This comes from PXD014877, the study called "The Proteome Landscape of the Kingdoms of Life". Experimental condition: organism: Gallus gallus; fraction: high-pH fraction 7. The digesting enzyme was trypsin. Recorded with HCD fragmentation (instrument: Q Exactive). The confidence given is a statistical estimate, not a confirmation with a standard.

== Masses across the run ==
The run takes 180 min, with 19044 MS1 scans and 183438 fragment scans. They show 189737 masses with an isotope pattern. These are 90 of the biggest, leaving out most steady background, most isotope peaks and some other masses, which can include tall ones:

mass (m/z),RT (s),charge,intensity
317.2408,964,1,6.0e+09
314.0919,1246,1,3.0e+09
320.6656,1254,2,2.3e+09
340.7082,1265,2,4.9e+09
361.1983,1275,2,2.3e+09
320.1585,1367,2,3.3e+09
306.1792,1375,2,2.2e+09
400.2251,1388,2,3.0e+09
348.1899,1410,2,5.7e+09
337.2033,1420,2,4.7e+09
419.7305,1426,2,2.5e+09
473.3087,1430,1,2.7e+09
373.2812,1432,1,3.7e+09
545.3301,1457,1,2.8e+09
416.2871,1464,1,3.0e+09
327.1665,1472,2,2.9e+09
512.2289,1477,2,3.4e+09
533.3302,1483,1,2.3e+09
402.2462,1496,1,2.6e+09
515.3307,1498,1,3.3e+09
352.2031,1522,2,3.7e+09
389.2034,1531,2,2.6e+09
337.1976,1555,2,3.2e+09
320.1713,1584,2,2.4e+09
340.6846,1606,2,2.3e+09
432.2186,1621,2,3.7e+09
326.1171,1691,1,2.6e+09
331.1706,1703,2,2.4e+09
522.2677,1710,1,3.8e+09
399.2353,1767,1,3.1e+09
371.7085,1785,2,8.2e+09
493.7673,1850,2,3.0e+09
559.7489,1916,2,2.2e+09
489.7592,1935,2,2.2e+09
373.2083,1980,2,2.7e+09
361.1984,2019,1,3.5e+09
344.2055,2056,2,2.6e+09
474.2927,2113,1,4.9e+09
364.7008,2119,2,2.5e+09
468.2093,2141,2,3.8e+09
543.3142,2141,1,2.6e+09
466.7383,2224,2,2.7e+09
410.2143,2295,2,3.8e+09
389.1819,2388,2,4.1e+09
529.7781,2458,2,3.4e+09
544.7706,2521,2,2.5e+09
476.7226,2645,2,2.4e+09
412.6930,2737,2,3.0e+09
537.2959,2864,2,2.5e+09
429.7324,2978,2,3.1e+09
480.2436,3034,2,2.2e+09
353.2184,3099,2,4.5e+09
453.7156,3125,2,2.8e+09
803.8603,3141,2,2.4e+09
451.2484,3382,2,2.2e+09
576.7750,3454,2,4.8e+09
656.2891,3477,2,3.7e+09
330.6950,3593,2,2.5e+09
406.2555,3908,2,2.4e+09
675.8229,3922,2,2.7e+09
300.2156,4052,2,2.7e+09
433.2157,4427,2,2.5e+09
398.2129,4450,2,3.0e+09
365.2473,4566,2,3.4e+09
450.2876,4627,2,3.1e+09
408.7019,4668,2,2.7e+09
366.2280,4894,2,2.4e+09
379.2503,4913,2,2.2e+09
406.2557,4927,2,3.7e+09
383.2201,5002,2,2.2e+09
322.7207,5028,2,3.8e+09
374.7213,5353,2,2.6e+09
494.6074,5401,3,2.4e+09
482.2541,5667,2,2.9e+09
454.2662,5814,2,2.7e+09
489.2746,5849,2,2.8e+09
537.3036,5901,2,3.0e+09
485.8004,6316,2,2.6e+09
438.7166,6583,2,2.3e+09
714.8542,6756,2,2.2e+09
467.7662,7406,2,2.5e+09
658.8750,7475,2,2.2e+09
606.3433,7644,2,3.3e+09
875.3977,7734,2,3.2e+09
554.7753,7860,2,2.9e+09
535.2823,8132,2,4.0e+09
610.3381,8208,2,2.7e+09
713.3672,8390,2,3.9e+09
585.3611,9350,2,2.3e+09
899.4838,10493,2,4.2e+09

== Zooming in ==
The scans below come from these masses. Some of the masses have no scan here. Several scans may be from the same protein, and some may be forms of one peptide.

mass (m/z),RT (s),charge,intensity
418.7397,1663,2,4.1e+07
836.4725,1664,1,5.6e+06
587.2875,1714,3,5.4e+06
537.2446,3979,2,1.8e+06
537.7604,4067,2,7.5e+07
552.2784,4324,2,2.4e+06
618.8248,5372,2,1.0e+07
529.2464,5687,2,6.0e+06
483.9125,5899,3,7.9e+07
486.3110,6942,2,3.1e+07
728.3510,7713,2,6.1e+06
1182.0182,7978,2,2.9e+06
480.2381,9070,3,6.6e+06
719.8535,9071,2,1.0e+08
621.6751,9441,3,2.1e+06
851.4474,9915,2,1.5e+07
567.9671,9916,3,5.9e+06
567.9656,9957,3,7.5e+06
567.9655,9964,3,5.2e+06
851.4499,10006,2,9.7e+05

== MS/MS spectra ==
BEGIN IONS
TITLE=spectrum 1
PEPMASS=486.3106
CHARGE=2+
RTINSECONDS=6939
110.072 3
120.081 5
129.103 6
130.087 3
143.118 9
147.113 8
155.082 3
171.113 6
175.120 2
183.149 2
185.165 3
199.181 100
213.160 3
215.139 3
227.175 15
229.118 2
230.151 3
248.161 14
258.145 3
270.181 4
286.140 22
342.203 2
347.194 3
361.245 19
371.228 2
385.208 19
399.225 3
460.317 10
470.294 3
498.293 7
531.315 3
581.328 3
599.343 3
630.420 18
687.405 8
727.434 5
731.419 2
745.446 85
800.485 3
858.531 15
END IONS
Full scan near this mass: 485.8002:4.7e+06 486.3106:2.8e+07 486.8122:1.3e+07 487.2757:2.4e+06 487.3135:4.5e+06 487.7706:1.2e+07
Interpretation: LIDGIVLTK (confidence 85%); or IIDGIVLTK (confidence 15%)
Identified fragments (first sequence): 129.103 [y(1)-H2O+] | 130.087 [y(1)-NH3+] | 143.118 [internal GI-CO] | 147.113 [y(1)+] | 171.113 [internal GI] | 185.165 [internal IV-CO] | 199.181 [a(2)+] | 213.160 [internal IV] | 215.139 [internal LT] | 227.175 [b(2)+] | 229.118 [internal ID] | 230.151 [y(2)-H2O+] | 248.161 [y(2)+] | 270.181 [internal GIV] | 286.140 [internal IDG] | 342.203 [b(3)+] | 361.245 [y(3)+] | 371.228 [a(4)+] | 385.208 [internal DGIV] | 399.225 [b(4)+] | 460.317 [y(4)+] | 630.420 [y(6)+] | 727.434 [y(7)-H2O+] | 745.446 [y(7)+] | 858.531 [y(8)+]

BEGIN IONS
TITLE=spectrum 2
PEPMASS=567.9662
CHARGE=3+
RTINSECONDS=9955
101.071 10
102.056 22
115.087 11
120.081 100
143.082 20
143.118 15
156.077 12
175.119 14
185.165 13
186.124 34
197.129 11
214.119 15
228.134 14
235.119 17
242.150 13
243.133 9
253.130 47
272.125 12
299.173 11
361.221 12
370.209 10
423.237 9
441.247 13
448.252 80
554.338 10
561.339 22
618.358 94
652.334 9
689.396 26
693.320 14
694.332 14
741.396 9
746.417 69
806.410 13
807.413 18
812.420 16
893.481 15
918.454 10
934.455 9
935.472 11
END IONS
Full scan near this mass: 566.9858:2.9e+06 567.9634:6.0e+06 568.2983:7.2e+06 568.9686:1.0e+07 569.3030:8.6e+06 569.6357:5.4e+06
Interpretation: NVAAEIAVQLC(+57.02)ESVAK (confidence 90%)
Identified fragments: 101.071 [Q immonium] | 102.056 [E immonium] | 186.124 [a(2)+] | 214.119 [b(2)+] | 652.334 [b(7)-NH3+] | 693.320 [y(6)+] | 806.410 [y(7)+] | 934.455 [y(8)+]

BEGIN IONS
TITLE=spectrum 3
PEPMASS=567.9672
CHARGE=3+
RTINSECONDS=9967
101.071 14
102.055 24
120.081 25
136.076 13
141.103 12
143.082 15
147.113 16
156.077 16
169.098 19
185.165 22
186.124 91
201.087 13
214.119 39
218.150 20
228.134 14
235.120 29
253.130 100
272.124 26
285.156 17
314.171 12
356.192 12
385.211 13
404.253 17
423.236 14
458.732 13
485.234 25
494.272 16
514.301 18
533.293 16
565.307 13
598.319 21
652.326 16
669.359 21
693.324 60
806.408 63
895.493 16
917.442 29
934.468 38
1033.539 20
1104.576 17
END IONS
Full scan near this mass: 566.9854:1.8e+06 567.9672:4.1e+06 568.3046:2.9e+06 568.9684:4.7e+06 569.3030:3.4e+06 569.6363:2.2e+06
The same precursor as scan 2 and at about the same time. Shared peaks include that scan's b(2)+, y(6)+, y(7)+ and y(8)+.
Interpretation: NVAAEIAVQLC(+57.02)ESVAK (confidence 99%)
Identified fragments: 101.071 [Q immonium] | 102.055 [E immonium] | 143.082 [internal AA] | 147.113 [y(1)+] | 186.124 [a(2)+] | 201.087 [internal AE] | 214.119 [b(2)+] | 218.150 [y(2)+] | 228.134 [internal VQ] | 272.124 [internal AAE] | 285.156 [b(3)+] | 314.171 [internal AEI] | 356.192 [b(4)+] | 385.211 [internal AAEI] | 404.253 [y(4)+] | 458.732 [y(8)-H2O++] | 485.234 [b(5)+] | 533.293 [y(5)+] | 598.319 [b(6)+] | 652.326 [b(7)-NH3+] | 669.359 [b(7)+] | 693.324 [y(6)+] | 806.408 [y(7)+] | 917.442 [y(8)-NH3+] | 934.468 [y(8)+] | 1033.539 [y(9)+] | 1104.576 [y(10)+]

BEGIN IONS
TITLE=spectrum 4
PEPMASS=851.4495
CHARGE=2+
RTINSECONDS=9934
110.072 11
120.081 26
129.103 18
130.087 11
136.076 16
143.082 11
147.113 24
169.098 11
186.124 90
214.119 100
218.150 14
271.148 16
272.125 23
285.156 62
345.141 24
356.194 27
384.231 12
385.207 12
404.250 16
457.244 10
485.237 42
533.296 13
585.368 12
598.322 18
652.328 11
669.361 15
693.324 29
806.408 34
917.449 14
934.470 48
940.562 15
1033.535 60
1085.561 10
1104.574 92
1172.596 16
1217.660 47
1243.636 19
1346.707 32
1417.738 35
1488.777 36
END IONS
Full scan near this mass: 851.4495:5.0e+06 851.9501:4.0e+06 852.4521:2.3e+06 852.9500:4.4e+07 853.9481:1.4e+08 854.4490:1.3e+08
Same neutral mass as scan 3, at another charge. Shared peaks include that scan's y(2)+, y(4)+, y(5)+, y(6)+, y(7)+, y(8)+, y(9)+ and y(10)+.
Interpretation: NVAAEIAVQLC(+57.02)ESVAK (confidence 99%)
Identified fragments: 129.103 [y(1)-H2O+] | 130.087 [y(1)-NH3+] | 143.082 [internal AA] | 147.113 [y(1)+] | 186.124 [a(2)+] | 214.119 [b(2)+] | 218.150 [y(2)+] | 272.125 [internal AAE] | 285.156 [b(3)+] | 356.194 [b(4)+] | 385.207 [internal AAEI] | 404.250 [y(4)+] | 457.244 [a(5)+] | 485.237 [b(5)+] | 533.296 [y(5)+] | 598.322 [b(6)+] | 652.328 [b(7)-NH3+] | 669.361 [b(7)+] | 693.324 [y(6)+] | 806.408 [y(7)+] | 917.449 [y(8)-NH3+] | 934.470 [y(8)+] | 1033.535 [y(9)+] | 1104.574 [y(10)+] | 1217.660 [y(11)+] | 1346.707 [y(12)+] | 1417.738 [y(13)+] | 1488.777 [y(14)+]

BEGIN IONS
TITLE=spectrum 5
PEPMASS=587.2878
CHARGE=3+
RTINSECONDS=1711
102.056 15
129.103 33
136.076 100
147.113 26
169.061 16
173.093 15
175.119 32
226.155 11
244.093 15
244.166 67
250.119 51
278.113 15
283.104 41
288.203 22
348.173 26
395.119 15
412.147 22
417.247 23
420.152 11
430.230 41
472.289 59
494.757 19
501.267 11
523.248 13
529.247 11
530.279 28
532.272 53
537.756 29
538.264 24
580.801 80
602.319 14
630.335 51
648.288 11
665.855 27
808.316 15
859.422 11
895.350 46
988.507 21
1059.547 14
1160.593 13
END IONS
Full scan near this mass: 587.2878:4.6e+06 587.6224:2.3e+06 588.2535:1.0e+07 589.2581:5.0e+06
Interpretation: EGNEAVTASNK(+57.02)TAPGEK (confidence 70%)
Identified fragments: 102.056 [a(1)+] | 129.103 [y(1)-H2O+] | 147.113 [y(1)+] | 169.061 [b(2)-H2O+] | 283.104 [b(3)-H2O+] | 412.147 [b(4)-H2O+] | 430.230 [y(4)+] | 494.757 [y(9)++] | 501.267 [y(5)+] | 530.279 [y(10)++] | 580.801 [y(11)++] | 602.319 [y(6)+] | 630.335 [y(12)++] | 665.855 [y(13)++] | 988.507 [y(9)+] | 1059.547 [y(10)+] | 1160.593 [y(11)+]

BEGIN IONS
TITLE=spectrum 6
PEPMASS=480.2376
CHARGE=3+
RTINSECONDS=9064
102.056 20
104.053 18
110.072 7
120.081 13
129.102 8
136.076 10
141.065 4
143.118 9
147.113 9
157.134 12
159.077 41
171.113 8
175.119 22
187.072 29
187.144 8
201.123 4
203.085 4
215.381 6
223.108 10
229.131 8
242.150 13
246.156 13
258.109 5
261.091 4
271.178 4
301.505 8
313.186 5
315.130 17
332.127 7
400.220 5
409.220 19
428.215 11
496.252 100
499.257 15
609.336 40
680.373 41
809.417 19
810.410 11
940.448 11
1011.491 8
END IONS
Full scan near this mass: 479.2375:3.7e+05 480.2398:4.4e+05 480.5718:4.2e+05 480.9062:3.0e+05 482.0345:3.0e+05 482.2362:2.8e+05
Interpretation: DAAGIAMEAISYAR (confidence 99%)
Identified fragments: 102.056 [E immonium] | 104.053 [M immonium] | 136.076 [Y immonium] | 143.118 [internal GI-CO] | 159.077 [a(2)+] | 171.113 [internal GI] | 175.119 [y(1)+] | 187.072 [b(2)+] | 201.123 [internal IS] | 203.085 [internal AM] | 229.131 [y(2)-NH3+] | 242.150 [internal AGI] | 246.156 [y(2)+] | 258.109 [b(3)+] | 261.091 [internal ME] | 313.186 [internal AAGI] | 315.130 [b(4)+] | 332.127 [internal AME] | 400.220 [a(5)+] | 409.220 [y(3)+] | 428.215 [b(5)+] | 496.252 [y(4)+] | 499.257 [b(6)+] | 609.336 [y(5)+] | 680.373 [y(6)+] | 809.417 [y(7)+] | 1011.491 [y(9)+]

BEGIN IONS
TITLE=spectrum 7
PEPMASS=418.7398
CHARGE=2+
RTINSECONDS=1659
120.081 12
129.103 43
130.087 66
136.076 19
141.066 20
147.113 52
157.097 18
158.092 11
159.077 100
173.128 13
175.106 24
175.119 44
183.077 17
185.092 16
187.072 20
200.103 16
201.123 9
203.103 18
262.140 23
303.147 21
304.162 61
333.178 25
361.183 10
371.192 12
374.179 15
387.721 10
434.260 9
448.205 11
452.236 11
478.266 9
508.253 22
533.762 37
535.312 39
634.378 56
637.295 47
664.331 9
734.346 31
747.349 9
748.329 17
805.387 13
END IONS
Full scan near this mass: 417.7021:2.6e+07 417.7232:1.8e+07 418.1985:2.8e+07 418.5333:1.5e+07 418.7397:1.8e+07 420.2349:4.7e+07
Interpretation: TTVTSTVK (confidence 98%)
Identified fragments: 129.103 [y(1)-H2O+] | 130.087 [y(1)-NH3+] | 147.113 [y(1)+] | 175.106 [a(2)+] | 185.092 [b(2)-H2O+] | 203.103 [b(2)+] | 434.260 [y(4)+] | 535.312 [y(5)+] | 634.378 [y(6)+]

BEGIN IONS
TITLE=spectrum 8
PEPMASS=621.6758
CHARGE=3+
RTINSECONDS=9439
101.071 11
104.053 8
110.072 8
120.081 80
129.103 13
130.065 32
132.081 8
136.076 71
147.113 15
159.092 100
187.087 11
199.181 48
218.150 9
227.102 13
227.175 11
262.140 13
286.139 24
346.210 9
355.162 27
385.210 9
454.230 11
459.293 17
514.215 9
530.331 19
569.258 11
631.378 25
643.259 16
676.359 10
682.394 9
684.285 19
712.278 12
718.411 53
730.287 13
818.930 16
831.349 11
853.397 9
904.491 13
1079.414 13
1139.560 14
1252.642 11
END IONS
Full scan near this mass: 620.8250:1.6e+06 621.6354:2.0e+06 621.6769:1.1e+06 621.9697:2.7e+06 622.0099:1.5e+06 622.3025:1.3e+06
Interpretation: LIDGIVLTK(+57.02)FDTIDDK (confidence 35%)
Identified fragments: 120.081 [F immonium] | 129.103 [y(1)-H2O+] | 147.113 [y(1)+] | 199.181 [a(2)+] | 227.175 [b(2)+] | 262.140 [y(2)+] | 286.139 [internal IDG] | 385.210 [internal DGIV] | 676.359 [y(11)++] | 818.930 [y(14)++] | 853.397 [y(7)+] | 1139.560 [y(9)+] | 1252.642 [y(10)+]

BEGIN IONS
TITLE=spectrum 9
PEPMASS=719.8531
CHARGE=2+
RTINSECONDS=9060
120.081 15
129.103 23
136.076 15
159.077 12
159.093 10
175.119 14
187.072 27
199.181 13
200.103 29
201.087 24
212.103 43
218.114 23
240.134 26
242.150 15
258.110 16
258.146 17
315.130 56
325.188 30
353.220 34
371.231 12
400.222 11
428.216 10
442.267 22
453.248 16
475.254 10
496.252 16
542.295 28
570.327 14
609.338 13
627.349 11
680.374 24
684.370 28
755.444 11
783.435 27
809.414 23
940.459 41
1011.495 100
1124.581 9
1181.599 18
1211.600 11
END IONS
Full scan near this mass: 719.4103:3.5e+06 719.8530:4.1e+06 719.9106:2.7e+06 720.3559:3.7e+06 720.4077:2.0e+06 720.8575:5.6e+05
The same neutral mass as scan 6, at another charge and at about the same time. Shared peaks include scan 6's b(4)+, b(5)+, y(1)+, y(4)+, y(5)+, y(6)+, y(7)+ and y(9)+.
Interpretation: DAAGIAMEAISYAR (confidence 99%)
Identified fragments: 136.076 [Y immonium] | 159.077 [a(2)+] | 175.119 [y(1)+] | 187.072 [b(2)+] | 200.103 [internal AAG] | 201.087 [internal EA] | 242.150 [internal AGI] | 258.110 [b(3)+] | 315.130 [b(4)+] | 400.222 [a(5)+] | 428.216 [b(5)+] | 496.252 [y(4)+] | 609.338 [y(5)+] | 680.374 [y(6)+] | 809.414 [y(7)+] | 940.459 [y(8)+] | 1011.495 [y(9)+] | 1124.581 [y(10)+] | 1181.599 [y(11)+]

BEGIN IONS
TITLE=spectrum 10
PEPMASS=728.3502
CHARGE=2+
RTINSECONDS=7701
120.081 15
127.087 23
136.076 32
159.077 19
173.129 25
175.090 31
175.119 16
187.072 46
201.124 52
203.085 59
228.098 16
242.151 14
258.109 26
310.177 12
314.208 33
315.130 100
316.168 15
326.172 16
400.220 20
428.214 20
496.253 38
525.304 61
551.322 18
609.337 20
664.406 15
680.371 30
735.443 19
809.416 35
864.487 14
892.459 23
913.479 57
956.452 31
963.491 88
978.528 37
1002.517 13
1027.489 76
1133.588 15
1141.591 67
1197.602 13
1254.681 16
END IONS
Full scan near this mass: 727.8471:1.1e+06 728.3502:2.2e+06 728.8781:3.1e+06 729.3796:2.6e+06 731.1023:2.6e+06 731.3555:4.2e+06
Interpretation: DAAGIAM(+15.99)EAISYAR picked at isotope +1 (confidence 99%)
Identified fragments: 136.076 [Y immonium] | 159.077 [a(2)+] | 175.119 [y(1)+] | 187.072 [b(2)+] | 242.151 [internal AGI] | 258.109 [b(3)+] | 315.130 [b(4)+] | 400.220 [a(5)+] | 428.214 [b(5)+] | 496.253 [y(4)+] | 609.337 [y(5)+] | 680.371 [y(6)+] | 809.416 [y(7)+] | 892.459 [y(8)-CH4SO+] | 956.452 [y(8)+] | 963.491 [y(9)-CH4SO+] | 1027.489 [y(9)+] | 1197.602 [y(11)+]

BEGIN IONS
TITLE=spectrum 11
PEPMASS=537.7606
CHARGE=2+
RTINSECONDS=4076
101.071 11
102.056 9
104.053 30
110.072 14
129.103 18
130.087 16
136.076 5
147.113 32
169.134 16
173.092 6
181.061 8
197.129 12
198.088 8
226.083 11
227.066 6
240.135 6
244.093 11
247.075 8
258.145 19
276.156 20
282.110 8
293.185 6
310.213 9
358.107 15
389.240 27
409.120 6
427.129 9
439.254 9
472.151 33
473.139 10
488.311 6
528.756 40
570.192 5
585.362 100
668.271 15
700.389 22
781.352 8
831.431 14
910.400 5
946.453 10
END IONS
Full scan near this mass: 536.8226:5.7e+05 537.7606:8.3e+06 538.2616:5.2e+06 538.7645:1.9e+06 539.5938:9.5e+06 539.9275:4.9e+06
Interpretation: QDMDPVLEK (confidence 99%)
Identified fragments: 101.071 [a(1)+] | 102.056 [E immonium] | 104.053 [M immonium] | 129.103 [y(1)-H2O+] | 130.087 [y(1)-NH3+] | 147.113 [y(1)+] | 169.134 [internal PV-CO] | 197.129 [internal PV] | 226.083 [b(2)-H2O+] | 227.066 [b(2)-NH3+] | 244.093 [b(2)+] | 247.075 [internal DM] | 258.145 [y(2)-H2O+] | 276.156 [y(2)+] | 293.185 [y(5)++] | 310.213 [internal PVL] | 358.107 [b(3)-NH3+] | 389.240 [y(3)+] | 439.254 [internal PVLE] | 472.151 [b(4)-H2O+] | 473.139 [b(4)-NH3+] | 488.311 [y(4)+] | 528.756 [p-H2O++] | 570.192 [b(5)-NH3+] | 585.362 [y(5)+] | 668.271 [b(6)-H2O+] | 700.389 [y(6)+] | 781.352 [b(7)-H2O+] | 831.431 [y(7)+] | 910.400 [b(8)-H2O+] | 946.453 [y(8)+]

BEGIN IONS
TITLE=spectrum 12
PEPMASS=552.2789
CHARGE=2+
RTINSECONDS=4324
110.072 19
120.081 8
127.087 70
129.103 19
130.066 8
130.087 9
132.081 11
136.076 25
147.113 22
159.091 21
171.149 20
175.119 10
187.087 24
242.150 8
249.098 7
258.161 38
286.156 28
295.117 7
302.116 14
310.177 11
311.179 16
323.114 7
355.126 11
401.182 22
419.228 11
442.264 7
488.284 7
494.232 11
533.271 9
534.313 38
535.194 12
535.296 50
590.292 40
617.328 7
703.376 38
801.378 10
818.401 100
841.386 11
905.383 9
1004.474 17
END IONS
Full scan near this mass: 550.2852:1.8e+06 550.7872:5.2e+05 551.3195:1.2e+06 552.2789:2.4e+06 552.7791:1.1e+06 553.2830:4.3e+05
Interpretation: VWDLGNSNAK (confidence 99%)
Identified fragments: 129.103 [y(1)-H2O+] | 130.087 [y(1)-NH3+] | 147.113 [y(1)+] | 159.091 [W immonium] | 258.161 [a(2)+] | 286.156 [b(2)+] | 302.116 [internal WD] | 401.182 [b(3)+] | 419.228 [y(4)+] | 494.232 [y(9)-NH3++] | 533.271 [y(5)+] | 590.292 [y(6)+] | 703.376 [y(7)+] | 801.378 [y(8)-NH3+] | 818.401 [y(8)+] | 1004.474 [y(9)+]

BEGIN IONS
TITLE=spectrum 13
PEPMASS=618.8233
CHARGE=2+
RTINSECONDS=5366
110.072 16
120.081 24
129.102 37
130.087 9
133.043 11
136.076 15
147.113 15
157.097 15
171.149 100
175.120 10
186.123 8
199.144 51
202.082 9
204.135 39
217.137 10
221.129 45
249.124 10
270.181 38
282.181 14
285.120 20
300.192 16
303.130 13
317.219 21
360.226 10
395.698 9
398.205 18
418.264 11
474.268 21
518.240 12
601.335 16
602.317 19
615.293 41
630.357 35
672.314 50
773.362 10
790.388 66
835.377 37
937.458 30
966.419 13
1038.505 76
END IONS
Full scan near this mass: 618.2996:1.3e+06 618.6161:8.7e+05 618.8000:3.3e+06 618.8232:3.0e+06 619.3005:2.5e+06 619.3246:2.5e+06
Interpretation: VVTFC(+57.02)GVNGVGK (confidence 99%)
Identified fragments: 120.081 [F immonium] | 129.102 [y(1)-H2O+] | 130.087 [y(1)-NH3+] | 133.043 [C(cam) immonium] | 147.113 [y(1)+] | 157.097 [internal GV] | 171.149 [a(2)+] | 186.123 [y(2)-H2O+] | 199.144 [b(2)+] | 204.135 [y(2)+] | 221.129 [internal TF-CO] | 249.124 [internal TF] | 282.181 [b(3)-H2O+] | 300.192 [b(3)+] | 360.226 [y(4)+] | 395.698 [y(8)++] | 474.268 [y(5)+] | 630.357 [y(7)+] | 773.362 [y(8)-NH3+] | 790.388 [y(8)+] | 937.458 [y(9)+] | 1038.505 [y(10)+]

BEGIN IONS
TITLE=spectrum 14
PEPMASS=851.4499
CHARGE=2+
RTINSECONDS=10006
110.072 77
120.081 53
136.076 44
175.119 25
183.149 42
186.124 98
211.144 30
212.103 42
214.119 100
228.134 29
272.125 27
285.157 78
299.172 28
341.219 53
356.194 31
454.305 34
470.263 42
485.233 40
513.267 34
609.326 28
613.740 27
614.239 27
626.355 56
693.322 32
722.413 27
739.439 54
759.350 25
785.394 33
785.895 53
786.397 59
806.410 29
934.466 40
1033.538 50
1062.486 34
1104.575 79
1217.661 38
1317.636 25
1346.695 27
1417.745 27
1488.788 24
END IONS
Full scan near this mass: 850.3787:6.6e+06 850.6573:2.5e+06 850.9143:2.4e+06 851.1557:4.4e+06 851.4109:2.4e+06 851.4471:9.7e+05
The same precursor as scan 4. Recurring here: scan 4's y(7)+, y(8)+, y(9)+, y(10)+, y(11)+, y(12)+, y(13)+ and y(14)+.
Interpretation: NVAAEIAVQLC(+57.02)ESVAK (confidence 99%)
Identified fragments: 186.124 [a(2)+] | 214.119 [b(2)+] | 228.134 [internal VQ] | 272.125 [internal AAE] | 285.157 [b(3)+] | 299.172 [internal AVQ] | 341.219 [internal VQL] | 356.194 [b(4)+] | 485.233 [b(5)+] | 609.326 [y(11)++] | 693.322 [y(6)+] | 806.410 [y(7)+] | 934.466 [y(8)+] | 1033.538 [y(9)+] | 1104.575 [y(10)+] | 1217.661 [y(11)+] | 1346.695 [y(12)+] | 1417.745 [y(13)+] | 1488.788 [y(14)+]

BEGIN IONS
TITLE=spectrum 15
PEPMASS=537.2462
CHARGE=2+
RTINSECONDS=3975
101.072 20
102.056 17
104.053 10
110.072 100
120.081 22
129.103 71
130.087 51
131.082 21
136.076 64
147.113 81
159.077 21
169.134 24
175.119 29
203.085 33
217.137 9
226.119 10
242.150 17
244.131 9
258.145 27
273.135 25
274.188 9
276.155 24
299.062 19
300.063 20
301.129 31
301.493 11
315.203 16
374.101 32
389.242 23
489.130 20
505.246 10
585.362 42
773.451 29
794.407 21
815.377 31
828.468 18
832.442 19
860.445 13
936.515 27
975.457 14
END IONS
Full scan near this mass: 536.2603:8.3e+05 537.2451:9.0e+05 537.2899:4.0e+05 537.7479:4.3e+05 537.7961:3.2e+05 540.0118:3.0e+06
Compared with scan 11, this peptide measures about 1.03 Da lighter. The peaks in common include that scan's y(1)+, y(2)+, y(3)+ and y(5)+.
Interpretation: (-17.03)-QDM(+15.99)DPVLEK (confidence 99%)
Identified fragments: 101.072 [Q immonium] | 102.056 [E immonium] | 104.053 [M immonium] | 129.103 [y(1)-H2O+] | 130.087 [y(1)-NH3+] | 147.113 [y(1)+] | 258.145 [y(2)-H2O+] | 276.155 [y(2)+] | 374.101 [b(3)+] | 389.242 [y(3)+] | 489.130 [b(4)+] | 505.246 [p-CH4SO++] | 585.362 [y(5)+]

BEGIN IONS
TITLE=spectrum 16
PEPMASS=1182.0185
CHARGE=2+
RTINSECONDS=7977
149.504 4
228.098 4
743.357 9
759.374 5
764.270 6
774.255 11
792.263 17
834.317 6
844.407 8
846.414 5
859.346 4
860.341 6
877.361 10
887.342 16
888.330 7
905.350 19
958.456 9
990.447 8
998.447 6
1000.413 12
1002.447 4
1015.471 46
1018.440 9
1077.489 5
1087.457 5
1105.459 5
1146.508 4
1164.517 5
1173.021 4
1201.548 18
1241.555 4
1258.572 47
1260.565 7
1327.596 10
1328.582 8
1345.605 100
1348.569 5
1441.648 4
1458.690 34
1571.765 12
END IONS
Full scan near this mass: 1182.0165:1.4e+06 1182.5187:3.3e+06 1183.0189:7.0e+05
Interpretation: unknown

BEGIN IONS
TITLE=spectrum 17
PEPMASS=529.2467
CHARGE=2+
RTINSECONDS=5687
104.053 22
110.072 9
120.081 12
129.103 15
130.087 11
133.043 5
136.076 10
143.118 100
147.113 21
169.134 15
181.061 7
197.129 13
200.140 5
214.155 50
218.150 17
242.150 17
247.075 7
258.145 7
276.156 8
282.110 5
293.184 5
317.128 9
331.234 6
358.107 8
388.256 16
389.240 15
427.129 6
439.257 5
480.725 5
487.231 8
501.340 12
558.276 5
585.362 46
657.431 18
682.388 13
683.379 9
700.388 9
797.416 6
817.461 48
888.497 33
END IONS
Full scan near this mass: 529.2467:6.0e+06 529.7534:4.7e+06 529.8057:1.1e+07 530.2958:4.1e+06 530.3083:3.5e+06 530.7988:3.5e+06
Relative to scan 15, the neutral mass is about 16.00 Da lighter. The peaks in common include that scan's y(1)+, y(2)+, y(3)+ and y(5)+. Moved by the same mass: that scan's b(3)+ to 358.107.
Interpretation: (-17.03)-QDMDPVLEK (confidence 99%)
Identified fragments: 104.053 [M immonium] | 129.103 [y(1)-H2O+] | 130.087 [y(1)-NH3+] | 147.113 [y(1)+] | 258.145 [y(2)-H2O+] | 276.156 [y(2)+] | 293.184 [y(5)++] | 358.107 [b(3)+] | 389.240 [y(3)+] | 439.257 [internal PVLE] | 585.362 [y(5)+] | 700.388 [y(6)+]

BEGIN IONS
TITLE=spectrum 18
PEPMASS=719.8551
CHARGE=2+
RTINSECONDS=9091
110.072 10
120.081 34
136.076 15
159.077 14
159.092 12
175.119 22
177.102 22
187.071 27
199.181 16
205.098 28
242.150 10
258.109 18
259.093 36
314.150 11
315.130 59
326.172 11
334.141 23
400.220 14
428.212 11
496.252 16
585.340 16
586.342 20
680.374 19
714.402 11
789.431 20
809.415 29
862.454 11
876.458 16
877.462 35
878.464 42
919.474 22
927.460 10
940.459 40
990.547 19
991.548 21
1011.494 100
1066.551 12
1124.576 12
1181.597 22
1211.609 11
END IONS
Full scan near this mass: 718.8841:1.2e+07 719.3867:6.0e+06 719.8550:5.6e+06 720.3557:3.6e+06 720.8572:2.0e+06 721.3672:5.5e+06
Same precursor as scan 9. Recurring here: that scan's y(1)+, y(4)+, y(6)+, y(7)+, y(8)+, y(9)+, y(10)+ and y(11)+.
Interpretation: DAAGIAMEAISYAR (confidence 99%)
Identified fragments: 136.076 [Y immonium] | 159.077 [a(2)+] | 175.119 [y(1)+] | 187.071 [b(2)+] | 242.150 [internal AGI] | 258.109 [b(3)+] | 315.130 [b(4)+] | 400.220 [a(5)+] | 428.212 [b(5)+] | 496.252 [y(4)+] | 680.374 [y(6)+] | 809.415 [y(7)+] | 940.459 [y(8)+] | 1011.494 [y(9)+] | 1124.576 [y(10)+] | 1181.597 [y(11)+]

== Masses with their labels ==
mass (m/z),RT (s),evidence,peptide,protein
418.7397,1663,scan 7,TTVTSTVK,SRPRA
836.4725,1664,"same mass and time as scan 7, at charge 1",TTVTSTVK,SRPRA
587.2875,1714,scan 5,EGNEAVTASNK(+57.02)TAPGEK (uncertain),"SRPRA, if the peptide is right"
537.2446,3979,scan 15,(-17.03)-QDM(+15.99)DPVLEK,SRPRA
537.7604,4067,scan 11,QDMDPVLEK,SRPRA
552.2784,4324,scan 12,VWDLGNSNAK,SRPRA
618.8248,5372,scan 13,VVTFC(+57.02)GVNGVGK,SRPRA
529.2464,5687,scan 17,(-17.03)-QDMDPVLEK,SRPRA
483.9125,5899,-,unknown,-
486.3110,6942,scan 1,LIDGIVLTK,SRPRA (or a close relative)
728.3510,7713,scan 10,DAAGIAM(+15.99)EAISYAR picked at isotope +1,SRPRA
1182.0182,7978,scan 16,unknown,-
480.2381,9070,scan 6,DAAGIAMEAISYAR,SRPRA
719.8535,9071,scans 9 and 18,DAAGIAMEAISYAR,SRPRA
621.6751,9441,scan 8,LIDGIVLTK(+57.02)FDTIDDK (only a guess),"SRPRA (or a close relative), if the peptide is right"
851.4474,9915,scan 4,NVAAEIAVQLC(+57.02)ESVAK,SRPRA
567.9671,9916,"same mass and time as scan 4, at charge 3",NVAAEIAVQLC(+57.02)ESVAK,SRPRA
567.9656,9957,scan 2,NVAAEIAVQLC(+57.02)ESVAK,SRPRA
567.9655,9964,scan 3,NVAAEIAVQLC(+57.02)ESVAK,SRPRA
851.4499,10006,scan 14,NVAAEIAVQLC(+57.02)ESVAK,SRPRA

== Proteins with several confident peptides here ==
- Scans 1, 2, 3, 4, 6, 7, 9, 10, 11, 12, 13, 14, 15, 17 and 18: 7 peptides of SRP receptor alpha subunit (SRPRA, A0A8V0ZYL0). These scans cover residues 247-256, 342-350, 359-374, 385-392, 426-437, 503-516 and 587-595 of its 734 residues. 1 of the peptides could also come from a close relative. Scans 5 and 8 may belong here too.